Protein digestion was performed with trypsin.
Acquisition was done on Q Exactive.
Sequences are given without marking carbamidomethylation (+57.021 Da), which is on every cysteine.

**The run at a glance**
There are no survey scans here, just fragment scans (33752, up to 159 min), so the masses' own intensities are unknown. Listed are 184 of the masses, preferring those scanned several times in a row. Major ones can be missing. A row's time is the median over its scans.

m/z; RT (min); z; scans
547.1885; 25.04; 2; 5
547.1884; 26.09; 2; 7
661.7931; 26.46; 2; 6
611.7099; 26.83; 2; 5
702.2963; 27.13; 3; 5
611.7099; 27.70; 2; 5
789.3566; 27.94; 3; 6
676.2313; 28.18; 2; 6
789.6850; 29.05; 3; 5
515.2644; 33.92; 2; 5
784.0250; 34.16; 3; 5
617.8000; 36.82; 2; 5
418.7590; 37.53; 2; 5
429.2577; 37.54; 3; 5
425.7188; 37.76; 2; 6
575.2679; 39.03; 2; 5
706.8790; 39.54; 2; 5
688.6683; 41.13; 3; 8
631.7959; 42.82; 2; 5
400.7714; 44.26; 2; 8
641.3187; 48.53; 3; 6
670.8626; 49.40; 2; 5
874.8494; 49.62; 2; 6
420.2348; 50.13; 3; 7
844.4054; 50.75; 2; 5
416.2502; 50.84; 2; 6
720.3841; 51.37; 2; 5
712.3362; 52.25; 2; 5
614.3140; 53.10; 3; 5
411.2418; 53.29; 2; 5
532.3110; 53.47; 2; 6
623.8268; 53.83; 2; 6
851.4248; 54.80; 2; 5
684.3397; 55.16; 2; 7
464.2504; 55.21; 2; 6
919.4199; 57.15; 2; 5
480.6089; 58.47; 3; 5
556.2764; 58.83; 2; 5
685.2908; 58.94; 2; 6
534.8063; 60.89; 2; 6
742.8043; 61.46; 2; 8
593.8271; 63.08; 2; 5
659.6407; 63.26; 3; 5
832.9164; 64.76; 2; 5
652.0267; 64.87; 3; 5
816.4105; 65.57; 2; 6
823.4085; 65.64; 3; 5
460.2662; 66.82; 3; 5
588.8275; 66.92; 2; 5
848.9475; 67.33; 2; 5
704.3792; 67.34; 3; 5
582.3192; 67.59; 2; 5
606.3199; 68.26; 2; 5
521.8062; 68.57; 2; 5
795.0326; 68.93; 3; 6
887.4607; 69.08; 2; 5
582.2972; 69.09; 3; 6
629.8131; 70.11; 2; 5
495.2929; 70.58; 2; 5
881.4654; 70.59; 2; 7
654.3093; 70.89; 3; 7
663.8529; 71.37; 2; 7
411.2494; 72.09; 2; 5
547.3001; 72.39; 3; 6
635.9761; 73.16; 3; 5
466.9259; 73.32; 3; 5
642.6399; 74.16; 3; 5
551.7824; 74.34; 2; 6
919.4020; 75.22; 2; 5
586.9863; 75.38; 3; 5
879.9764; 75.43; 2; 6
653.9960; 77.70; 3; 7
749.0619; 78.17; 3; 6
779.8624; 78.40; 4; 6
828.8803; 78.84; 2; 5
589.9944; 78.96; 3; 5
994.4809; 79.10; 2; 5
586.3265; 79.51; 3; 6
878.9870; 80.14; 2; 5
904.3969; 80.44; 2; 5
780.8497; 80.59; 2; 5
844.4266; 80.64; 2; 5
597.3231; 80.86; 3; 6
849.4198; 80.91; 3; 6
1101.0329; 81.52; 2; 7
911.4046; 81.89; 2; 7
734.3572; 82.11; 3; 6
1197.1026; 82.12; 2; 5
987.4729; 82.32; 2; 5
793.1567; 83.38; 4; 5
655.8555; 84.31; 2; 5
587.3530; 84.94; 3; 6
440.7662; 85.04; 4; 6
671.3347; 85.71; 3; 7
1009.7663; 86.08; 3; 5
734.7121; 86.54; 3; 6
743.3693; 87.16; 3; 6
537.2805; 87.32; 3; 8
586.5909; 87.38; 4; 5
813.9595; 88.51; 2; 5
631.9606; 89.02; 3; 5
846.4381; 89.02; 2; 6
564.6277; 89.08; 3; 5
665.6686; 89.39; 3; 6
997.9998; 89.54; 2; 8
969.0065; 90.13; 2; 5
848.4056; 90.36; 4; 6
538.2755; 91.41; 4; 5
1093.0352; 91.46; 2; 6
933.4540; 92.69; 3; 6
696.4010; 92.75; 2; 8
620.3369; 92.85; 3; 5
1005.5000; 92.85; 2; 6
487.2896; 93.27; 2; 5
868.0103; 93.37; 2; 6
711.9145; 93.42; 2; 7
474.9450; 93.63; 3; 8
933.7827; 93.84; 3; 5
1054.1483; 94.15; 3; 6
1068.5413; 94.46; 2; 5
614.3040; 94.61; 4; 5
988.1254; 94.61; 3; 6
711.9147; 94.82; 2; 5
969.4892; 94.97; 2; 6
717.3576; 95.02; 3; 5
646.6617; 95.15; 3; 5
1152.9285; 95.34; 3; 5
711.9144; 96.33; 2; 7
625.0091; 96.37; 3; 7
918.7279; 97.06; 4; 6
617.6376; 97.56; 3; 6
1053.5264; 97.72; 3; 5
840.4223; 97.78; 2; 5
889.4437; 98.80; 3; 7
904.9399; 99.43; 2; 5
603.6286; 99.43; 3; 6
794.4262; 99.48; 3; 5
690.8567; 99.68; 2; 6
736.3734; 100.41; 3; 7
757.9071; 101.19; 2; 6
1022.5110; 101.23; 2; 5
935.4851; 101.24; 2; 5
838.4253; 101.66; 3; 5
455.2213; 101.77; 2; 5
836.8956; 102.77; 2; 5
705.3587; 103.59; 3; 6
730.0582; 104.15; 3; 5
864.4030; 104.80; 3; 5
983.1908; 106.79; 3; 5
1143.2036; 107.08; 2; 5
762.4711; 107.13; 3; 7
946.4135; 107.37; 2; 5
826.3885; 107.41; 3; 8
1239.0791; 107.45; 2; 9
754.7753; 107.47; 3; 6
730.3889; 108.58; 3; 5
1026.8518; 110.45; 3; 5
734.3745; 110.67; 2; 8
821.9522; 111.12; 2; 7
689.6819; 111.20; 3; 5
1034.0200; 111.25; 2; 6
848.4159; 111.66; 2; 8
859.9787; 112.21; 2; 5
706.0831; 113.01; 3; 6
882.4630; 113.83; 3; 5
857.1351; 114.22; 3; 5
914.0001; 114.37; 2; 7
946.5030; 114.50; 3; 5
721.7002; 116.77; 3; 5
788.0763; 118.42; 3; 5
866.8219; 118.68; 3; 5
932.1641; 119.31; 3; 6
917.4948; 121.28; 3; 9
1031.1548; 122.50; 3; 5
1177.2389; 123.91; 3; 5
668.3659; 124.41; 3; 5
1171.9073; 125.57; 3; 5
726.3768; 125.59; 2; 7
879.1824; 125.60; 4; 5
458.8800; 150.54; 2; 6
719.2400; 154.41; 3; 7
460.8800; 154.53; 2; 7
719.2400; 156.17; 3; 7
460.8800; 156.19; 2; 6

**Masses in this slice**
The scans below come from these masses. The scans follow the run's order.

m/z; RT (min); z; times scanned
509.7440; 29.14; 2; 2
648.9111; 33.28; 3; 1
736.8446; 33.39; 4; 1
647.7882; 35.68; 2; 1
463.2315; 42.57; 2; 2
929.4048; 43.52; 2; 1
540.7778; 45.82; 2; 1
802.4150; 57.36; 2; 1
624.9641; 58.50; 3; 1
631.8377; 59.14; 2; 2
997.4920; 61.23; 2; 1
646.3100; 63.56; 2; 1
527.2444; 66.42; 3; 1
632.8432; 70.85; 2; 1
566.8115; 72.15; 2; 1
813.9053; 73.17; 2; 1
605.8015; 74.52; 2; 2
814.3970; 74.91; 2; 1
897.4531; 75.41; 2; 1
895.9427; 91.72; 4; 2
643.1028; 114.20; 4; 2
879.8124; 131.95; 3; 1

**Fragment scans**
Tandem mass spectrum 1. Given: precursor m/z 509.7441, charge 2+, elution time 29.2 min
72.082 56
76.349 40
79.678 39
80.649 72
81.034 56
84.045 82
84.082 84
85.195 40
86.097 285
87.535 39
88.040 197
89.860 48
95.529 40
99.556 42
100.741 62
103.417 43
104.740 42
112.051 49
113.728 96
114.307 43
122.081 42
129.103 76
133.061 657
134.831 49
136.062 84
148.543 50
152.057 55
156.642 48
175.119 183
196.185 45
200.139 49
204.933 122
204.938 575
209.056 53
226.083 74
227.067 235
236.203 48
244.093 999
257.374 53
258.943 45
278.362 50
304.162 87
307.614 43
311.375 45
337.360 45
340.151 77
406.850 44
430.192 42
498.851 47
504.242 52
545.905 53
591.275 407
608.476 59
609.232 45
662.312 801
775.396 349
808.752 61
Candidate: DQLASAEER - near certain, 99%
Assignments: 84.045 imm(E-H2O); 86.097 imm(L/I); 88.040 a1; 175.119 y1; 226.083 b2-H2O; 227.067 b2-NH3; 244.093 b2; 304.162 y2; 340.151 b3-NH3; 504.242 y4; 591.275 y5; 662.312 y6; 775.396 y7

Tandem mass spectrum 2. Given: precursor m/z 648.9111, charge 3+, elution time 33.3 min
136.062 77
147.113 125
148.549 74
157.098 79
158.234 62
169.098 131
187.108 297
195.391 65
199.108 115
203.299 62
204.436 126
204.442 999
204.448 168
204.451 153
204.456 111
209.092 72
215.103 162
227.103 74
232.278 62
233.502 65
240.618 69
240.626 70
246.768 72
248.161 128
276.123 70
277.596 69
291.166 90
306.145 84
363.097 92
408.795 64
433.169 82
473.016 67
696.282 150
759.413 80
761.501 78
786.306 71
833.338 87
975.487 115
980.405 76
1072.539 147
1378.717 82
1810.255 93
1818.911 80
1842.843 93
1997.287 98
Candidate: VDCSDGSDEFHCQCTK - very likely, 90%
Assignments: 147.113 y1; 187.108 a2; 215.103 b2; 248.161 y2; 696.282 y5; 833.338 y6; 980.405 y7

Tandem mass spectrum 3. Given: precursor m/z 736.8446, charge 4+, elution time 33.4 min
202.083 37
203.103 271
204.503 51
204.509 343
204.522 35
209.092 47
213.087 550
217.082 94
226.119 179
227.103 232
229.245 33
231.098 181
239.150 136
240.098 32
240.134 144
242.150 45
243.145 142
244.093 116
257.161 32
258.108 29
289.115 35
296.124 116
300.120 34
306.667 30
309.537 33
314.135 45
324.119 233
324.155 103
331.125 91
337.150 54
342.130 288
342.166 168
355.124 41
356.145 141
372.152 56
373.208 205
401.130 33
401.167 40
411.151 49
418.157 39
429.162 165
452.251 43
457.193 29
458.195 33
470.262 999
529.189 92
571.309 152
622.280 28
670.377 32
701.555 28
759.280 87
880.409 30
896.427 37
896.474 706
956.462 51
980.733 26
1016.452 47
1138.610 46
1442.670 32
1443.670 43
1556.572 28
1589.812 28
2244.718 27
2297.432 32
Candidate: ETESSNEQKPEETSTENKPEVTPPEK - very likely, 90%
Assignments: 202.083 internal SN; 203.103 a2; 209.092 internal PE-H2O; 213.087 b2-H2O; 217.082 internal ES; 227.103 internal PE; 231.098 b2; 240.098 internal EQ-H2O; 243.145 internal NK; 244.093 internal NE; 257.161 internal QK; 258.108 internal EQ; 289.115 internal SSN; 324.155 internal PPE; 331.125 internal SNE; 342.130 b3-H2O; 356.145 internal PEE; 372.152 internal NEQ; 373.208 y3; 418.157 internal ESSN; 429.162 b4-H2O; 452.251 y4-H2O; 457.193 internal PEET; 470.262 y4; 571.309 y5; 670.377 y6; 759.280 b7-H2O; 896.474 y8; 956.462 y17++; 1138.610 y10

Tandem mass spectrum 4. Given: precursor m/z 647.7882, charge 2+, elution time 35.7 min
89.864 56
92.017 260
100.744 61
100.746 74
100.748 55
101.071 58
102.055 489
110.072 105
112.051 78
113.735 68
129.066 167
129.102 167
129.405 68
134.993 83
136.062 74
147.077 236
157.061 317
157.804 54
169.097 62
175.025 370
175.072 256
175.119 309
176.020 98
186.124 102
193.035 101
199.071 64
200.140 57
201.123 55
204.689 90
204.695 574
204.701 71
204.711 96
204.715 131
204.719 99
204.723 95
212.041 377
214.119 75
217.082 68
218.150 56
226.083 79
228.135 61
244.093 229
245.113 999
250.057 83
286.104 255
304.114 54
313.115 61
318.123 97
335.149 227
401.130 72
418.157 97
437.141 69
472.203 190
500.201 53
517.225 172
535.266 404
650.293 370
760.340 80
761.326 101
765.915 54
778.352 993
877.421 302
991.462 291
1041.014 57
Candidate: SSENVQDSICR - near certain, 99%
Assignments: 101.071 imm(Q); 102.055 imm(E); 147.077 a2; 157.061 b2-H2O; 175.072 b2; 175.119 y1; 186.124 internal NV-CO; 199.071 internal SE-H2O; 200.140 internal VQ-CO; 201.123 internal SI; 214.119 internal NV; 217.082 internal SE; 226.083 internal EN-H2O; 228.135 internal VQ; 244.093 internal EN; 286.104 b3-H2O; 304.114 b3; 318.123 y2-NH3; 335.149 y2; 401.130 b4-NH3; 418.157 b4; 500.201 b5-NH3; 517.225 b5; 535.266 y4; 650.293 y5; 760.340 y6-H2O; 761.326 y6-NH3; 778.352 y6; 877.421 y7; 991.462 y8

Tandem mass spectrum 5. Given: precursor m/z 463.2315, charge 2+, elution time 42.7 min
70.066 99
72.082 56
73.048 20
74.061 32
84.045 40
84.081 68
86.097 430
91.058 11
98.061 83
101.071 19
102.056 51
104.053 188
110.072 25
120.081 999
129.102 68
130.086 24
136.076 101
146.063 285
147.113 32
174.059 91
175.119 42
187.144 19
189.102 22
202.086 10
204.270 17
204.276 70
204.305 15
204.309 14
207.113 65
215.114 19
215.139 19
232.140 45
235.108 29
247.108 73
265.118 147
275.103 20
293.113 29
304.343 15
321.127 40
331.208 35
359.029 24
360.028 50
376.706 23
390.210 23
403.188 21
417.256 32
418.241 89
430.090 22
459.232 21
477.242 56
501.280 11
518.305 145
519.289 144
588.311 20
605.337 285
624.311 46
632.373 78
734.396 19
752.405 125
Candidate: [Acetyl]-MFSTNRK - very likely, 85%
Assignments: 74.061 imm(T); 84.081 imm(K-NH3); 104.053 imm(M); 120.081 imm(F); 129.102 y1-H2O; 130.086 y1-NH3; 146.063 a1; 147.113 y1; 174.059 b1; 207.113 internal FS-CO; 235.108 internal FS; 321.127 b2; 376.706 y6++; 417.256 y3; 459.232 internal STNR; 501.280 y4-NH3; 518.305 y4; 588.311 y5-NH3; 605.337 y5; 734.396 y6-H2O; 752.405 y6

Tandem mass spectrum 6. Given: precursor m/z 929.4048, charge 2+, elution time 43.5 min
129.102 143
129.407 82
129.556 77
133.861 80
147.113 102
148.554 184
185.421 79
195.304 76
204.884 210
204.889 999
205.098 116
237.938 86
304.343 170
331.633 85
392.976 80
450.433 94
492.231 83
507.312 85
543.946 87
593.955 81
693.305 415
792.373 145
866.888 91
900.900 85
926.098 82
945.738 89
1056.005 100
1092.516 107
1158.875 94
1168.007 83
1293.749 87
Candidate: FGSTDEESNVVSNSEEK - very likely, 90%
Assignments: 129.102 y1-H2O; 147.113 y1; 205.098 b2; 492.231 y4; 693.305 y6; 792.373 y7; 1092.516 y10

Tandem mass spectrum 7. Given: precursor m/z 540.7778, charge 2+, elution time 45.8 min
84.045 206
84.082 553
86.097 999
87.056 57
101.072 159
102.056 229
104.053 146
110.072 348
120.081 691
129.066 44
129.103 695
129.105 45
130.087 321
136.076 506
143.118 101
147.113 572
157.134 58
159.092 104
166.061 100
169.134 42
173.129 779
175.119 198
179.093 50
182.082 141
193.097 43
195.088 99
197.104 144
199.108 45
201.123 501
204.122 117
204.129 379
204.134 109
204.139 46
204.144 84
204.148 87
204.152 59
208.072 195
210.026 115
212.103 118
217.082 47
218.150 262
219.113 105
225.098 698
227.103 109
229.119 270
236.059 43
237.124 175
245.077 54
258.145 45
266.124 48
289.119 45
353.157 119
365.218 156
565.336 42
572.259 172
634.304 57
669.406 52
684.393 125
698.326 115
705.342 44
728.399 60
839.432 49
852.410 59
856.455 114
Candidate: SHQYSIFAK - near certain, 99%
Assignments: 84.045 imm(Q-NH3); 84.082 imm(K-NH3); 86.097 imm(L/I); 101.072 imm(Q); 110.072 imm(H); 120.081 imm(F); 129.103 y1-H2O; 130.087 y1-NH3; 136.076 imm(Y); 147.113 y1; 197.104 a2; 201.123 y2-NH3; 218.150 y2; 219.113 internal FA; 225.098 b2; 266.124 internal HQ; 353.157 b3; 365.218 y3; 565.336 y5; 698.326 b6-H2O; 728.399 y6; 839.432 y7-NH3; 856.455 y7

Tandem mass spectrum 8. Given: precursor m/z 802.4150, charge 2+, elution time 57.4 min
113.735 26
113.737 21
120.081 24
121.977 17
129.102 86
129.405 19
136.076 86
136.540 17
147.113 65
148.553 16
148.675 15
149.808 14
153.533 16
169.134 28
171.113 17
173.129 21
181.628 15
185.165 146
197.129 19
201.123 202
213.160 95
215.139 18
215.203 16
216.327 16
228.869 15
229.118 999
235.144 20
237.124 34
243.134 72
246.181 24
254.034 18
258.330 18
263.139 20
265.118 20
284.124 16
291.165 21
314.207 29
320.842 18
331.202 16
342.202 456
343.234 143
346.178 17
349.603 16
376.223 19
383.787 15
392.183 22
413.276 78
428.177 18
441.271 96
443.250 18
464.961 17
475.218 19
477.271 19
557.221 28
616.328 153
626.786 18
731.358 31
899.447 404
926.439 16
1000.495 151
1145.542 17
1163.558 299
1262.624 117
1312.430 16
Candidate: VEIVYTPADGSEPVK - near certain, 99%
Assignments: 129.102 y1-H2O; 136.076 imm(Y); 147.113 y1; 169.134 internal PV-CO; 185.165 internal IV-CO; 197.129 internal PV; 201.123 a2; 213.160 internal IV; 215.139 internal EI-CO; 229.118 b2; 235.144 internal VY-CO; 237.124 internal YT-CO; 243.134 internal EI; 246.181 y2; 263.139 internal VY; 265.118 internal YT; 284.124 internal PAD; 314.207 a3; 342.202 b3; 343.234 y3; 376.223 internal IVY; 413.276 a4; 428.177 internal PADGS; 441.271 b4; 477.271 internal IVYT; 557.221 internal PADGSE; 616.328 y6; 731.358 y7; 899.447 y9; 1000.495 y10; 1145.542 y11-H2O; 1163.558 y11; 1262.624 y12

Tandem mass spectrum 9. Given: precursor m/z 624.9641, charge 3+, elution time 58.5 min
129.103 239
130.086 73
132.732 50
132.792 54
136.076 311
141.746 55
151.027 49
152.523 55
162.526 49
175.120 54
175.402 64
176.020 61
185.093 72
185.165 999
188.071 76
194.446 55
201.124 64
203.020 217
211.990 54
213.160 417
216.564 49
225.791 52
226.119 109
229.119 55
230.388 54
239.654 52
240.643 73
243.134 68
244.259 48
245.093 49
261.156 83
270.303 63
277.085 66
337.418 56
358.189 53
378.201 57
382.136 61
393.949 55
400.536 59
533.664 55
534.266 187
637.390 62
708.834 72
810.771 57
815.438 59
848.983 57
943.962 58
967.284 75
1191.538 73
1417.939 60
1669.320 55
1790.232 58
Candidate: LVEDPQYDEHISWNK - very likely, 90%
Assignments: 129.103 y1-H2O; 130.086 y1-NH3; 136.076 imm(Y); 185.165 a2; 201.124 internal IS; 213.160 b2; 226.119 internal PQ; 229.119 internal VE; 261.156 y2; 382.136 internal DEH; 534.266 y4; 708.834 y11++; 1191.538 y9

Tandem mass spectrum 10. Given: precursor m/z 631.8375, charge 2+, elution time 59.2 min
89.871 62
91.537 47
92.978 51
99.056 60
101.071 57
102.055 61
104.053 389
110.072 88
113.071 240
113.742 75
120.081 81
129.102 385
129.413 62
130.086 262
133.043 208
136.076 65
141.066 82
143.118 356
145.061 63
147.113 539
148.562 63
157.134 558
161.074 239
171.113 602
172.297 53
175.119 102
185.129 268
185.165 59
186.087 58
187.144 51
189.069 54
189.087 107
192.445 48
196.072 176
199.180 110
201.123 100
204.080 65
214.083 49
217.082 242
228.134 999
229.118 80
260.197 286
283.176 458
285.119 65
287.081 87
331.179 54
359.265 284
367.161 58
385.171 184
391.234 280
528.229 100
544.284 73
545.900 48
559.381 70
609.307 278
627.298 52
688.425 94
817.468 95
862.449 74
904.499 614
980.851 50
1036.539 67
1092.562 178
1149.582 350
Candidate: LGGMSEETVVLK - near certain, 99%
Assignments: 102.055 imm(E); 104.053 imm(M); 129.102 y1-H2O; 130.086 y1-NH3; 143.118 a2; 147.113 y1; 161.074 internal GM-CO; 171.113 b2; 189.069 internal GM; 189.087 internal SE-CO; 201.123 internal TV; 217.082 internal SE; 228.134 b3; 260.197 y2; 359.265 y3; 559.381 y5; 688.425 y6; 817.468 y7; 904.499 y8; 1092.562 y10; 1149.582 y11

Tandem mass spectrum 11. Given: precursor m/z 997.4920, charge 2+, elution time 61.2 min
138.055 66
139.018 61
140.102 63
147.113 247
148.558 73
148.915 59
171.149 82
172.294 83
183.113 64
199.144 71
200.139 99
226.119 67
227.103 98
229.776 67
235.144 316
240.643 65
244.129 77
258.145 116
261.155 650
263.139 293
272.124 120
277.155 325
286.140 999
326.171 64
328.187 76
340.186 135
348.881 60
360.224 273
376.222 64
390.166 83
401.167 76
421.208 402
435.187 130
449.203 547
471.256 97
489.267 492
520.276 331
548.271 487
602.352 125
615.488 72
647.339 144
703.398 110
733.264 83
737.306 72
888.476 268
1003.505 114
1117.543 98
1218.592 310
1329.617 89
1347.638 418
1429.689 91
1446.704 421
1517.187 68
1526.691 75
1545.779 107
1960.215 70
Candidate: GDIYVVETNDGQTIEVNK - near certain, 99%
Assignments: 147.113 y1; 171.149 internal VV-CO; 199.144 internal VV; 235.144 internal YV-CO; 244.129 y2-NH3; 258.145 a3; 261.155 y2; 263.139 internal YV; 277.155 internal IY; 286.140 b3; 328.187 internal VVE; 360.224 y3; 376.222 internal IYV; 421.208 a4; 449.203 b4; 471.256 y4-H2O; 489.267 y4; 520.276 a5; 548.271 b5; 602.352 y5; 647.339 b6; 703.398 y6; 888.476 y8; 1003.505 y9; 1117.543 y10; 1218.592 y11; 1329.617 y12-H2O; 1347.638 y12; 1429.689 y13-NH3; 1446.704 y13; 1545.779 y14

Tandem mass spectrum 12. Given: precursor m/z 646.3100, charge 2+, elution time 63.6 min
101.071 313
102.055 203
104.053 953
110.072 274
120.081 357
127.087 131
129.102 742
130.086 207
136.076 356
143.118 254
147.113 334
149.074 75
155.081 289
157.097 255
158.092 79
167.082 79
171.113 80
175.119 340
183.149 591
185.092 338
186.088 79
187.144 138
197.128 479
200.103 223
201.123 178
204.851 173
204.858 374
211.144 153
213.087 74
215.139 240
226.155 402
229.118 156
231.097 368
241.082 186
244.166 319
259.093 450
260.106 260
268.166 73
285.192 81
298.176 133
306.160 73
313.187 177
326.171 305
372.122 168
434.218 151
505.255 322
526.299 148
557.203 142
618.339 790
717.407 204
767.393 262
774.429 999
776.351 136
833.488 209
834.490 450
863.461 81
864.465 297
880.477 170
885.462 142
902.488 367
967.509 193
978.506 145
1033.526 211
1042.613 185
Candidate: EEMQGVLAQMR - near certain, 99%
Assignments: 101.071 imm(Q); 102.055 a1; 104.053 imm(M); 158.092 y1-NH3; 175.119 y1; 231.097 a2; 241.082 b2-H2O; 259.093 b2; 306.160 y2; 313.187 internal LAQ; 372.122 b3-H2O; 434.218 y3; 505.255 y4; 557.203 b5-H2O; 618.339 y5; 717.407 y6; 774.429 y7; 885.462 y8-NH3; 902.488 y8; 1033.526 y9

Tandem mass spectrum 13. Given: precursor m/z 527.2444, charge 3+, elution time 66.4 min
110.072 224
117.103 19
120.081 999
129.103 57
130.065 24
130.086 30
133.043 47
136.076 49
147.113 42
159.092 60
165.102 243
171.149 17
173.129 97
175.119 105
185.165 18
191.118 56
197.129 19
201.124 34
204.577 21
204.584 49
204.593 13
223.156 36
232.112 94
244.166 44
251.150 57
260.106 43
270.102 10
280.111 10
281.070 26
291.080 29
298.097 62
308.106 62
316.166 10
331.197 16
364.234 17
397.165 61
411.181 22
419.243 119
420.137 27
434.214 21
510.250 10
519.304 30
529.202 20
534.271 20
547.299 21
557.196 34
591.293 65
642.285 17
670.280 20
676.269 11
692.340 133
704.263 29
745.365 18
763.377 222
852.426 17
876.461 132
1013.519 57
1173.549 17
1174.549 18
Candidate: FCVCHLATGDMLR - near certain, 99%
Assignments: 110.072 imm(H); 120.081 imm(F); 133.043 imm(C(cam)); 175.119 y1; 223.156 internal HL-CO; 232.112 internal CV-CO; 251.150 internal HL; 260.106 internal CV; 270.102 internal CH-CO; 280.111 a2; 298.097 internal CH; 308.106 b2; 397.165 internal VCH; 411.181 internal CHL; 419.243 y3; 420.137 internal CVC; 510.250 internal VCHL; 534.271 y4; 557.196 internal CVCH; 591.293 y5; 676.269 a5; 692.340 y6; 704.263 b5; 745.365 y7-H2O; 763.377 y7; 876.461 y8; 1013.519 y9; 1173.549 y10; 1174.549 y10 isotope

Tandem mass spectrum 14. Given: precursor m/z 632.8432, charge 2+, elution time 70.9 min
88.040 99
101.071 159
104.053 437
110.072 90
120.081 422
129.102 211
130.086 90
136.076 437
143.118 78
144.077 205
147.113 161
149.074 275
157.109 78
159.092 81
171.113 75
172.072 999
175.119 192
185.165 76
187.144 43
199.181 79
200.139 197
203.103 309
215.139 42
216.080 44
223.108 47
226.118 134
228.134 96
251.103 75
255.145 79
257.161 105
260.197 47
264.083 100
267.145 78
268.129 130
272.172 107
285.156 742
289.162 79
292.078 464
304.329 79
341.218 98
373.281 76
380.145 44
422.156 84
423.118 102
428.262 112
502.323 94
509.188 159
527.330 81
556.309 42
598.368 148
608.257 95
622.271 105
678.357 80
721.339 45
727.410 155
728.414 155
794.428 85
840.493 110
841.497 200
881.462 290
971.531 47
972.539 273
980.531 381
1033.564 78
Candidate: NGIVSYEEIIK - near certain, 99%
Assignments: 129.102 y1-H2O; 130.086 y1-NH3; 136.076 imm(Y); 144.077 a2; 147.113 y1; 172.072 b2; 257.161 a3; 260.197 y2; 267.145 b3-H2O; 268.129 b3-NH3; 285.156 b3; 373.281 y3; 380.145 internal SYE; 422.156 internal YEE; 502.323 y4; 509.188 internal SYEE; 794.428 y6; 881.462 y7; 980.531 y8

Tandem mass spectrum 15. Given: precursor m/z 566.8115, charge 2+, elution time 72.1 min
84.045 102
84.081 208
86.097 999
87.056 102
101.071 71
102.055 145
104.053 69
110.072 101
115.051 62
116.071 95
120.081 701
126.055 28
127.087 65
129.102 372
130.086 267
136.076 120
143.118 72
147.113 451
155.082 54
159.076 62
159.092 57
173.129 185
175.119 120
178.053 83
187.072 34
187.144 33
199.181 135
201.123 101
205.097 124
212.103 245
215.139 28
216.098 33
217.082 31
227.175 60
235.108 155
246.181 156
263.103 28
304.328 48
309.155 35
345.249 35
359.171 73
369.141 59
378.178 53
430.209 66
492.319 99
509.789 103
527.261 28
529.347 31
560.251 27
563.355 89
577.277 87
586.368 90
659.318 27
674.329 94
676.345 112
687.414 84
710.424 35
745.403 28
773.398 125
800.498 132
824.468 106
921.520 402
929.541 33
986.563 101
Candidate: GGPPNFAFVVK - near certain, 99%
Assignments: 84.081 imm(K-NH3); 87.056 a2; 115.051 b2; 120.081 imm(F); 129.102 y1-H2O; 130.086 y1-NH3; 147.113 y1; 212.103 b3; 246.181 y2; 309.155 b4; 345.249 y3; 359.171 internal PNF; 430.209 internal PNFA; 492.319 y4; 509.789 y9++; 527.261 internal PPNFA; 563.355 y5; 577.277 internal PNFAF; 674.329 internal PPNFAF; 676.345 internal PNFAFV; 710.424 y6; 824.468 y7; 921.520 y8

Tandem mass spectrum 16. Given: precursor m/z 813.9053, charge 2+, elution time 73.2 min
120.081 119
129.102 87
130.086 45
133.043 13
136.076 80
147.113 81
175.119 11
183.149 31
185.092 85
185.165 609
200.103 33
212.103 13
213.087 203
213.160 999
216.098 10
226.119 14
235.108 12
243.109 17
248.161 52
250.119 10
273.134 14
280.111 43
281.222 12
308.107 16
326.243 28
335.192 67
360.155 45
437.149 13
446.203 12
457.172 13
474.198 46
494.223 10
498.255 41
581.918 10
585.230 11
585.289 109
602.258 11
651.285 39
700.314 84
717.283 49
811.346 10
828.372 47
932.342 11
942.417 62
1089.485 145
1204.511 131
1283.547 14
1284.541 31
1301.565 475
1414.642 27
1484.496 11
Candidate: LVIPDFNQDSYSTK - near certain, 99%
Assignments: 120.081 imm(F); 129.102 y1-H2O; 130.086 y1-NH3; 136.076 imm(Y); 147.113 y1; 185.092 internal PD-CO; 185.165 a2; 213.087 internal PD; 213.160 b2; 243.109 internal NQ; 248.161 y2; 326.243 b3; 335.192 y3; 360.155 internal PDF; 474.198 internal PDFN; 498.255 y4; 585.289 y5; 602.258 internal PDFNQ; 651.285 y11++; 700.314 y6; 717.283 internal PDFNQD; 811.346 y7-NH3; 828.372 y7; 942.417 y8; 1089.485 y9; 1204.511 y10; 1283.547 y11-H2O; 1284.541 y11-NH3; 1301.565 y11; 1414.642 y12

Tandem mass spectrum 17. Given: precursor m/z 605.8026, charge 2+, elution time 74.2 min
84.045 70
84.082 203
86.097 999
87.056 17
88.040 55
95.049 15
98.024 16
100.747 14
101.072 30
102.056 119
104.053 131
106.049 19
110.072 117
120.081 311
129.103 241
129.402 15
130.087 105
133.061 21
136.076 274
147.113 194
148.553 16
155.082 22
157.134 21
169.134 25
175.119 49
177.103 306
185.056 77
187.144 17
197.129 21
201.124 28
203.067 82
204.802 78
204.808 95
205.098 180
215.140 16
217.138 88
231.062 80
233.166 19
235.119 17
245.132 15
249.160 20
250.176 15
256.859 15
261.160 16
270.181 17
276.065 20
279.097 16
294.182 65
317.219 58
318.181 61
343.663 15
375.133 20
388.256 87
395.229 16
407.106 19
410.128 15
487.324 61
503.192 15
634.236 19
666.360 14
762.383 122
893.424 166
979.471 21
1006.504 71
Candidate: GFIMCDVAGIK - near certain, 99%
Assignments: 84.082 imm(K-NH3); 86.097 imm(L/I); 88.040 imm(D); 104.053 imm(M); 120.081 imm(F); 129.103 y1-H2O; 130.087 y1-NH3; 147.113 y1; 177.103 a2; 205.098 b2; 217.138 internal IM-CO; 233.166 internal FI-CO; 245.132 internal IM; 261.160 internal FI; 276.065 internal CD; 317.219 y3; 318.181 b3; 375.133 internal CDV; 388.256 y4; 407.106 internal MCD; 487.324 y5; 762.383 y7; 893.424 y8; 1006.504 y9

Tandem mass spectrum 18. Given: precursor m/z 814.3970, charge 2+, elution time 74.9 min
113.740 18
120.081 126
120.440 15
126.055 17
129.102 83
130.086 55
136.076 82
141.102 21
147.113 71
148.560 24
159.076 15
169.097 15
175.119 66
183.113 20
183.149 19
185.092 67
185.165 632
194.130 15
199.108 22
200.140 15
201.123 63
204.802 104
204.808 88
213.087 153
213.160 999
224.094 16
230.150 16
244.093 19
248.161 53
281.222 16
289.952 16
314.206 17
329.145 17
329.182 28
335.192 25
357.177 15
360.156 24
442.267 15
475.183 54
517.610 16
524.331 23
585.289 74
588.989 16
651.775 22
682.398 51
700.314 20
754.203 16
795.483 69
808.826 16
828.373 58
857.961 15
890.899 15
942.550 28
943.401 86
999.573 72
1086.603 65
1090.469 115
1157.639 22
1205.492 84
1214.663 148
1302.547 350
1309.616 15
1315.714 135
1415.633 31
Against scan 16, this peptide measures about 0.98 Da heavier. The peaks in common include that scan's b2, y1, y2, y3, y5, y6 and y7. Moved by the same mass, divided by the ion's charge: scan 16's y8 to 943.401, y9 to 1090.469, y10 to 1205.492, y11 to 1302.547, y11++ to 651.775.
Candidate: LVIPDFN[Deamidated]QDSYSTK - near certain, 98%
Assignments: 120.081 imm(F); 129.102 y1-H2O; 130.086 y1-NH3; 136.076 imm(Y); 147.113 y1; 185.092 internal PD-CO; 185.165 a2; 213.087 internal PD; 213.160 b2; 230.150 y2-H2O; 244.093 internal N[Deamidated]Q; 248.161 y2; 335.192 y3; 360.156 internal PDF; 475.183 internal PDFN[Deamidated]; 585.289 y5; 651.775 y11++; 700.314 y6; 828.373 y7; 943.401 y8; 1090.469 y9; 1205.492 y10; 1302.547 y11; 1415.633 y12

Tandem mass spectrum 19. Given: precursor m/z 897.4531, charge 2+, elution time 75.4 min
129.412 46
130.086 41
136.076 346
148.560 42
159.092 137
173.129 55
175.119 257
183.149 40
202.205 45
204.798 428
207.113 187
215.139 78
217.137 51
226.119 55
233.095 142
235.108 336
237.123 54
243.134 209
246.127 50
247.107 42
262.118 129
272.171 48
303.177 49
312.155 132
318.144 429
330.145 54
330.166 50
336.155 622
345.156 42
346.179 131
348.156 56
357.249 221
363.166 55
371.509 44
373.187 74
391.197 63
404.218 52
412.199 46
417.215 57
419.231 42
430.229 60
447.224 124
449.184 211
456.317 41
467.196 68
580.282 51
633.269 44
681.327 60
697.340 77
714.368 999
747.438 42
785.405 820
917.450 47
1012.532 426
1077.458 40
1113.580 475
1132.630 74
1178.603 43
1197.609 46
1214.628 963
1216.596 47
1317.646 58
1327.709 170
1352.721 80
Candidate: unassigned

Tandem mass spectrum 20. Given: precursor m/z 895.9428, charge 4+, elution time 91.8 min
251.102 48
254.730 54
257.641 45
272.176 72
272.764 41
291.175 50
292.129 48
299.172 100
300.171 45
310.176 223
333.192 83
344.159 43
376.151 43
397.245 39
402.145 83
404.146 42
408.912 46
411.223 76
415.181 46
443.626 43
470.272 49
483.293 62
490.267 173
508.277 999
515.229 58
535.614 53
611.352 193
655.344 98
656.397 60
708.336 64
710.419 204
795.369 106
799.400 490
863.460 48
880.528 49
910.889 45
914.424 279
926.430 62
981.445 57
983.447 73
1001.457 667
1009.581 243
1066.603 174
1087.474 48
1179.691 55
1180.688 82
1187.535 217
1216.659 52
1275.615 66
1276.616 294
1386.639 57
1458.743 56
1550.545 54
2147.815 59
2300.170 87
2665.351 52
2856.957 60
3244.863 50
Candidate: APSVKQVWIGLQYESGPKDFYWSDGSFPTYK - very likely, 90%
Assignments: 272.176 internal WI-CO; 292.129 internal QY; 299.172 internal GLQ; 300.171 internal WI; 310.176 y2; 411.223 y3; 483.293 b5; 490.267 y4-H2O; 508.277 y4; 611.352 b6; 655.344 y5; 710.419 b7; 799.400 y7; 914.424 y8; 983.447 y9-H2O; 1001.457 y9; 1009.581 b9; 1066.603 b10; 1179.691 b11; 1187.535 y10

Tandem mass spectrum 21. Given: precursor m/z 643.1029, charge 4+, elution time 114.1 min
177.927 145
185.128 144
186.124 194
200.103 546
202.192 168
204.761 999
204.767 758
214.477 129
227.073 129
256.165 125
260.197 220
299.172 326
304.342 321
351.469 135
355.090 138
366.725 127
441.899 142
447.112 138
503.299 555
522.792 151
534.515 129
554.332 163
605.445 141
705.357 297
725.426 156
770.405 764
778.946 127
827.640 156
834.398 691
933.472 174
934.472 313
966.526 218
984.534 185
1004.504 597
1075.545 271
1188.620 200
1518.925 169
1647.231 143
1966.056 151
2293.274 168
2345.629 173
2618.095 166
Candidate: ASGKPITDLTVAQVLAAVESDGWLK - very likely, 90%
Assignments: 256.165 internal LAA; 260.197 y2; 299.172 internal VAQ; 503.299 y4; 554.332 b6; 705.357 y6; 770.405 b8; 834.398 y7; 933.472 y8; 966.526 b10-H2O; 984.534 b10; 1004.504 y9; 1075.545 y10; 1188.620 y11

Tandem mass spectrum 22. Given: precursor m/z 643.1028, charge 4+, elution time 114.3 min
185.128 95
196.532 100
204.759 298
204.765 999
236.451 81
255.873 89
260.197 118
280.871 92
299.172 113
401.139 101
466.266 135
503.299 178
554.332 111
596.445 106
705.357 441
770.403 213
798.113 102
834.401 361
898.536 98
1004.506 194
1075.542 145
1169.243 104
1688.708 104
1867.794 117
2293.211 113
Same precursor as scan 21 and at about the same time. Recurring here: scan 21's b6, b8, y2, y4, y6, y7, y9 and y10.
Candidate: ASGKPITDLTVAQVLAAVESDGWLK - very likely, 90%
Assignments: 185.128 internal LA; 260.197 y2; 299.172 internal VAQ; 503.299 y4; 554.332 b6; 705.357 y6; 770.403 b8; 834.401 y7; 1004.506 y9; 1075.542 y10

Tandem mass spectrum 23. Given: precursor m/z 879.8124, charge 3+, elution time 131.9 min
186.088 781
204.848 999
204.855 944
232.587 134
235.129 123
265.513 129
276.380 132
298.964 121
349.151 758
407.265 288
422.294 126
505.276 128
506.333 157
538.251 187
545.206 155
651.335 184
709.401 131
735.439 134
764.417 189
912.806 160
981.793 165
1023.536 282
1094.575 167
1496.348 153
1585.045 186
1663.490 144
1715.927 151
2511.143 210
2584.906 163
Candidate: ANYLASPPLVVAYAIAGTTLIDFEK - very likely, 90%
Assignments: 186.088 b2; 349.151 b3; 407.265 internal PPLV; 506.333 internal PPLVV; 538.251 y4; 651.335 y5; 764.417 y6; 1023.536 y9; 1094.575 y10

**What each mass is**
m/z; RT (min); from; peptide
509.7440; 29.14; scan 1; DQLASAEER
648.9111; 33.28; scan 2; VDCSDGSDEFHCQCTK
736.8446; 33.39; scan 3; ETESSNEQKPEETSTENKPEVTPPEK
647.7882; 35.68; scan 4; SSENVQDSICR
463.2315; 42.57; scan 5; [Acetyl]-MFSTNRK
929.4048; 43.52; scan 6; FGSTDEESNVVSNSEEK
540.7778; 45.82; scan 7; SHQYSIFAK
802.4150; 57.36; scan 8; VEIVYTPADGSEPVK
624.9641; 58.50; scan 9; LVEDPQYDEHISWNK
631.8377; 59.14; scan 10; LGGMSEETVVLK
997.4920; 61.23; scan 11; GDIYVVETNDGQTIEVNK
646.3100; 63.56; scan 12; EEMQGVLAQMR
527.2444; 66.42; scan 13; FCVCHLATGDMLR
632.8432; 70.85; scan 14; NGIVSYEEIIK
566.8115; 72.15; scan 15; GGPPNFAFVVK
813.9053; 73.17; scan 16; LVIPDFNQDSYSTK
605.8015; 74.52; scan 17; GFIMCDVAGIK
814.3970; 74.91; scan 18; LVIPDFN[Deamidated]QDSYSTK
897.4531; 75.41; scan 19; unknown
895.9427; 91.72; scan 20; APSVKQVWIGLQYESGPKDFYWSDGSFPTYK
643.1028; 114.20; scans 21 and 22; ASGKPITDLTVAQVLAAVESDGWLK
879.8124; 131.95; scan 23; ANYLASPPLVVAYAIAGTTLIDFEK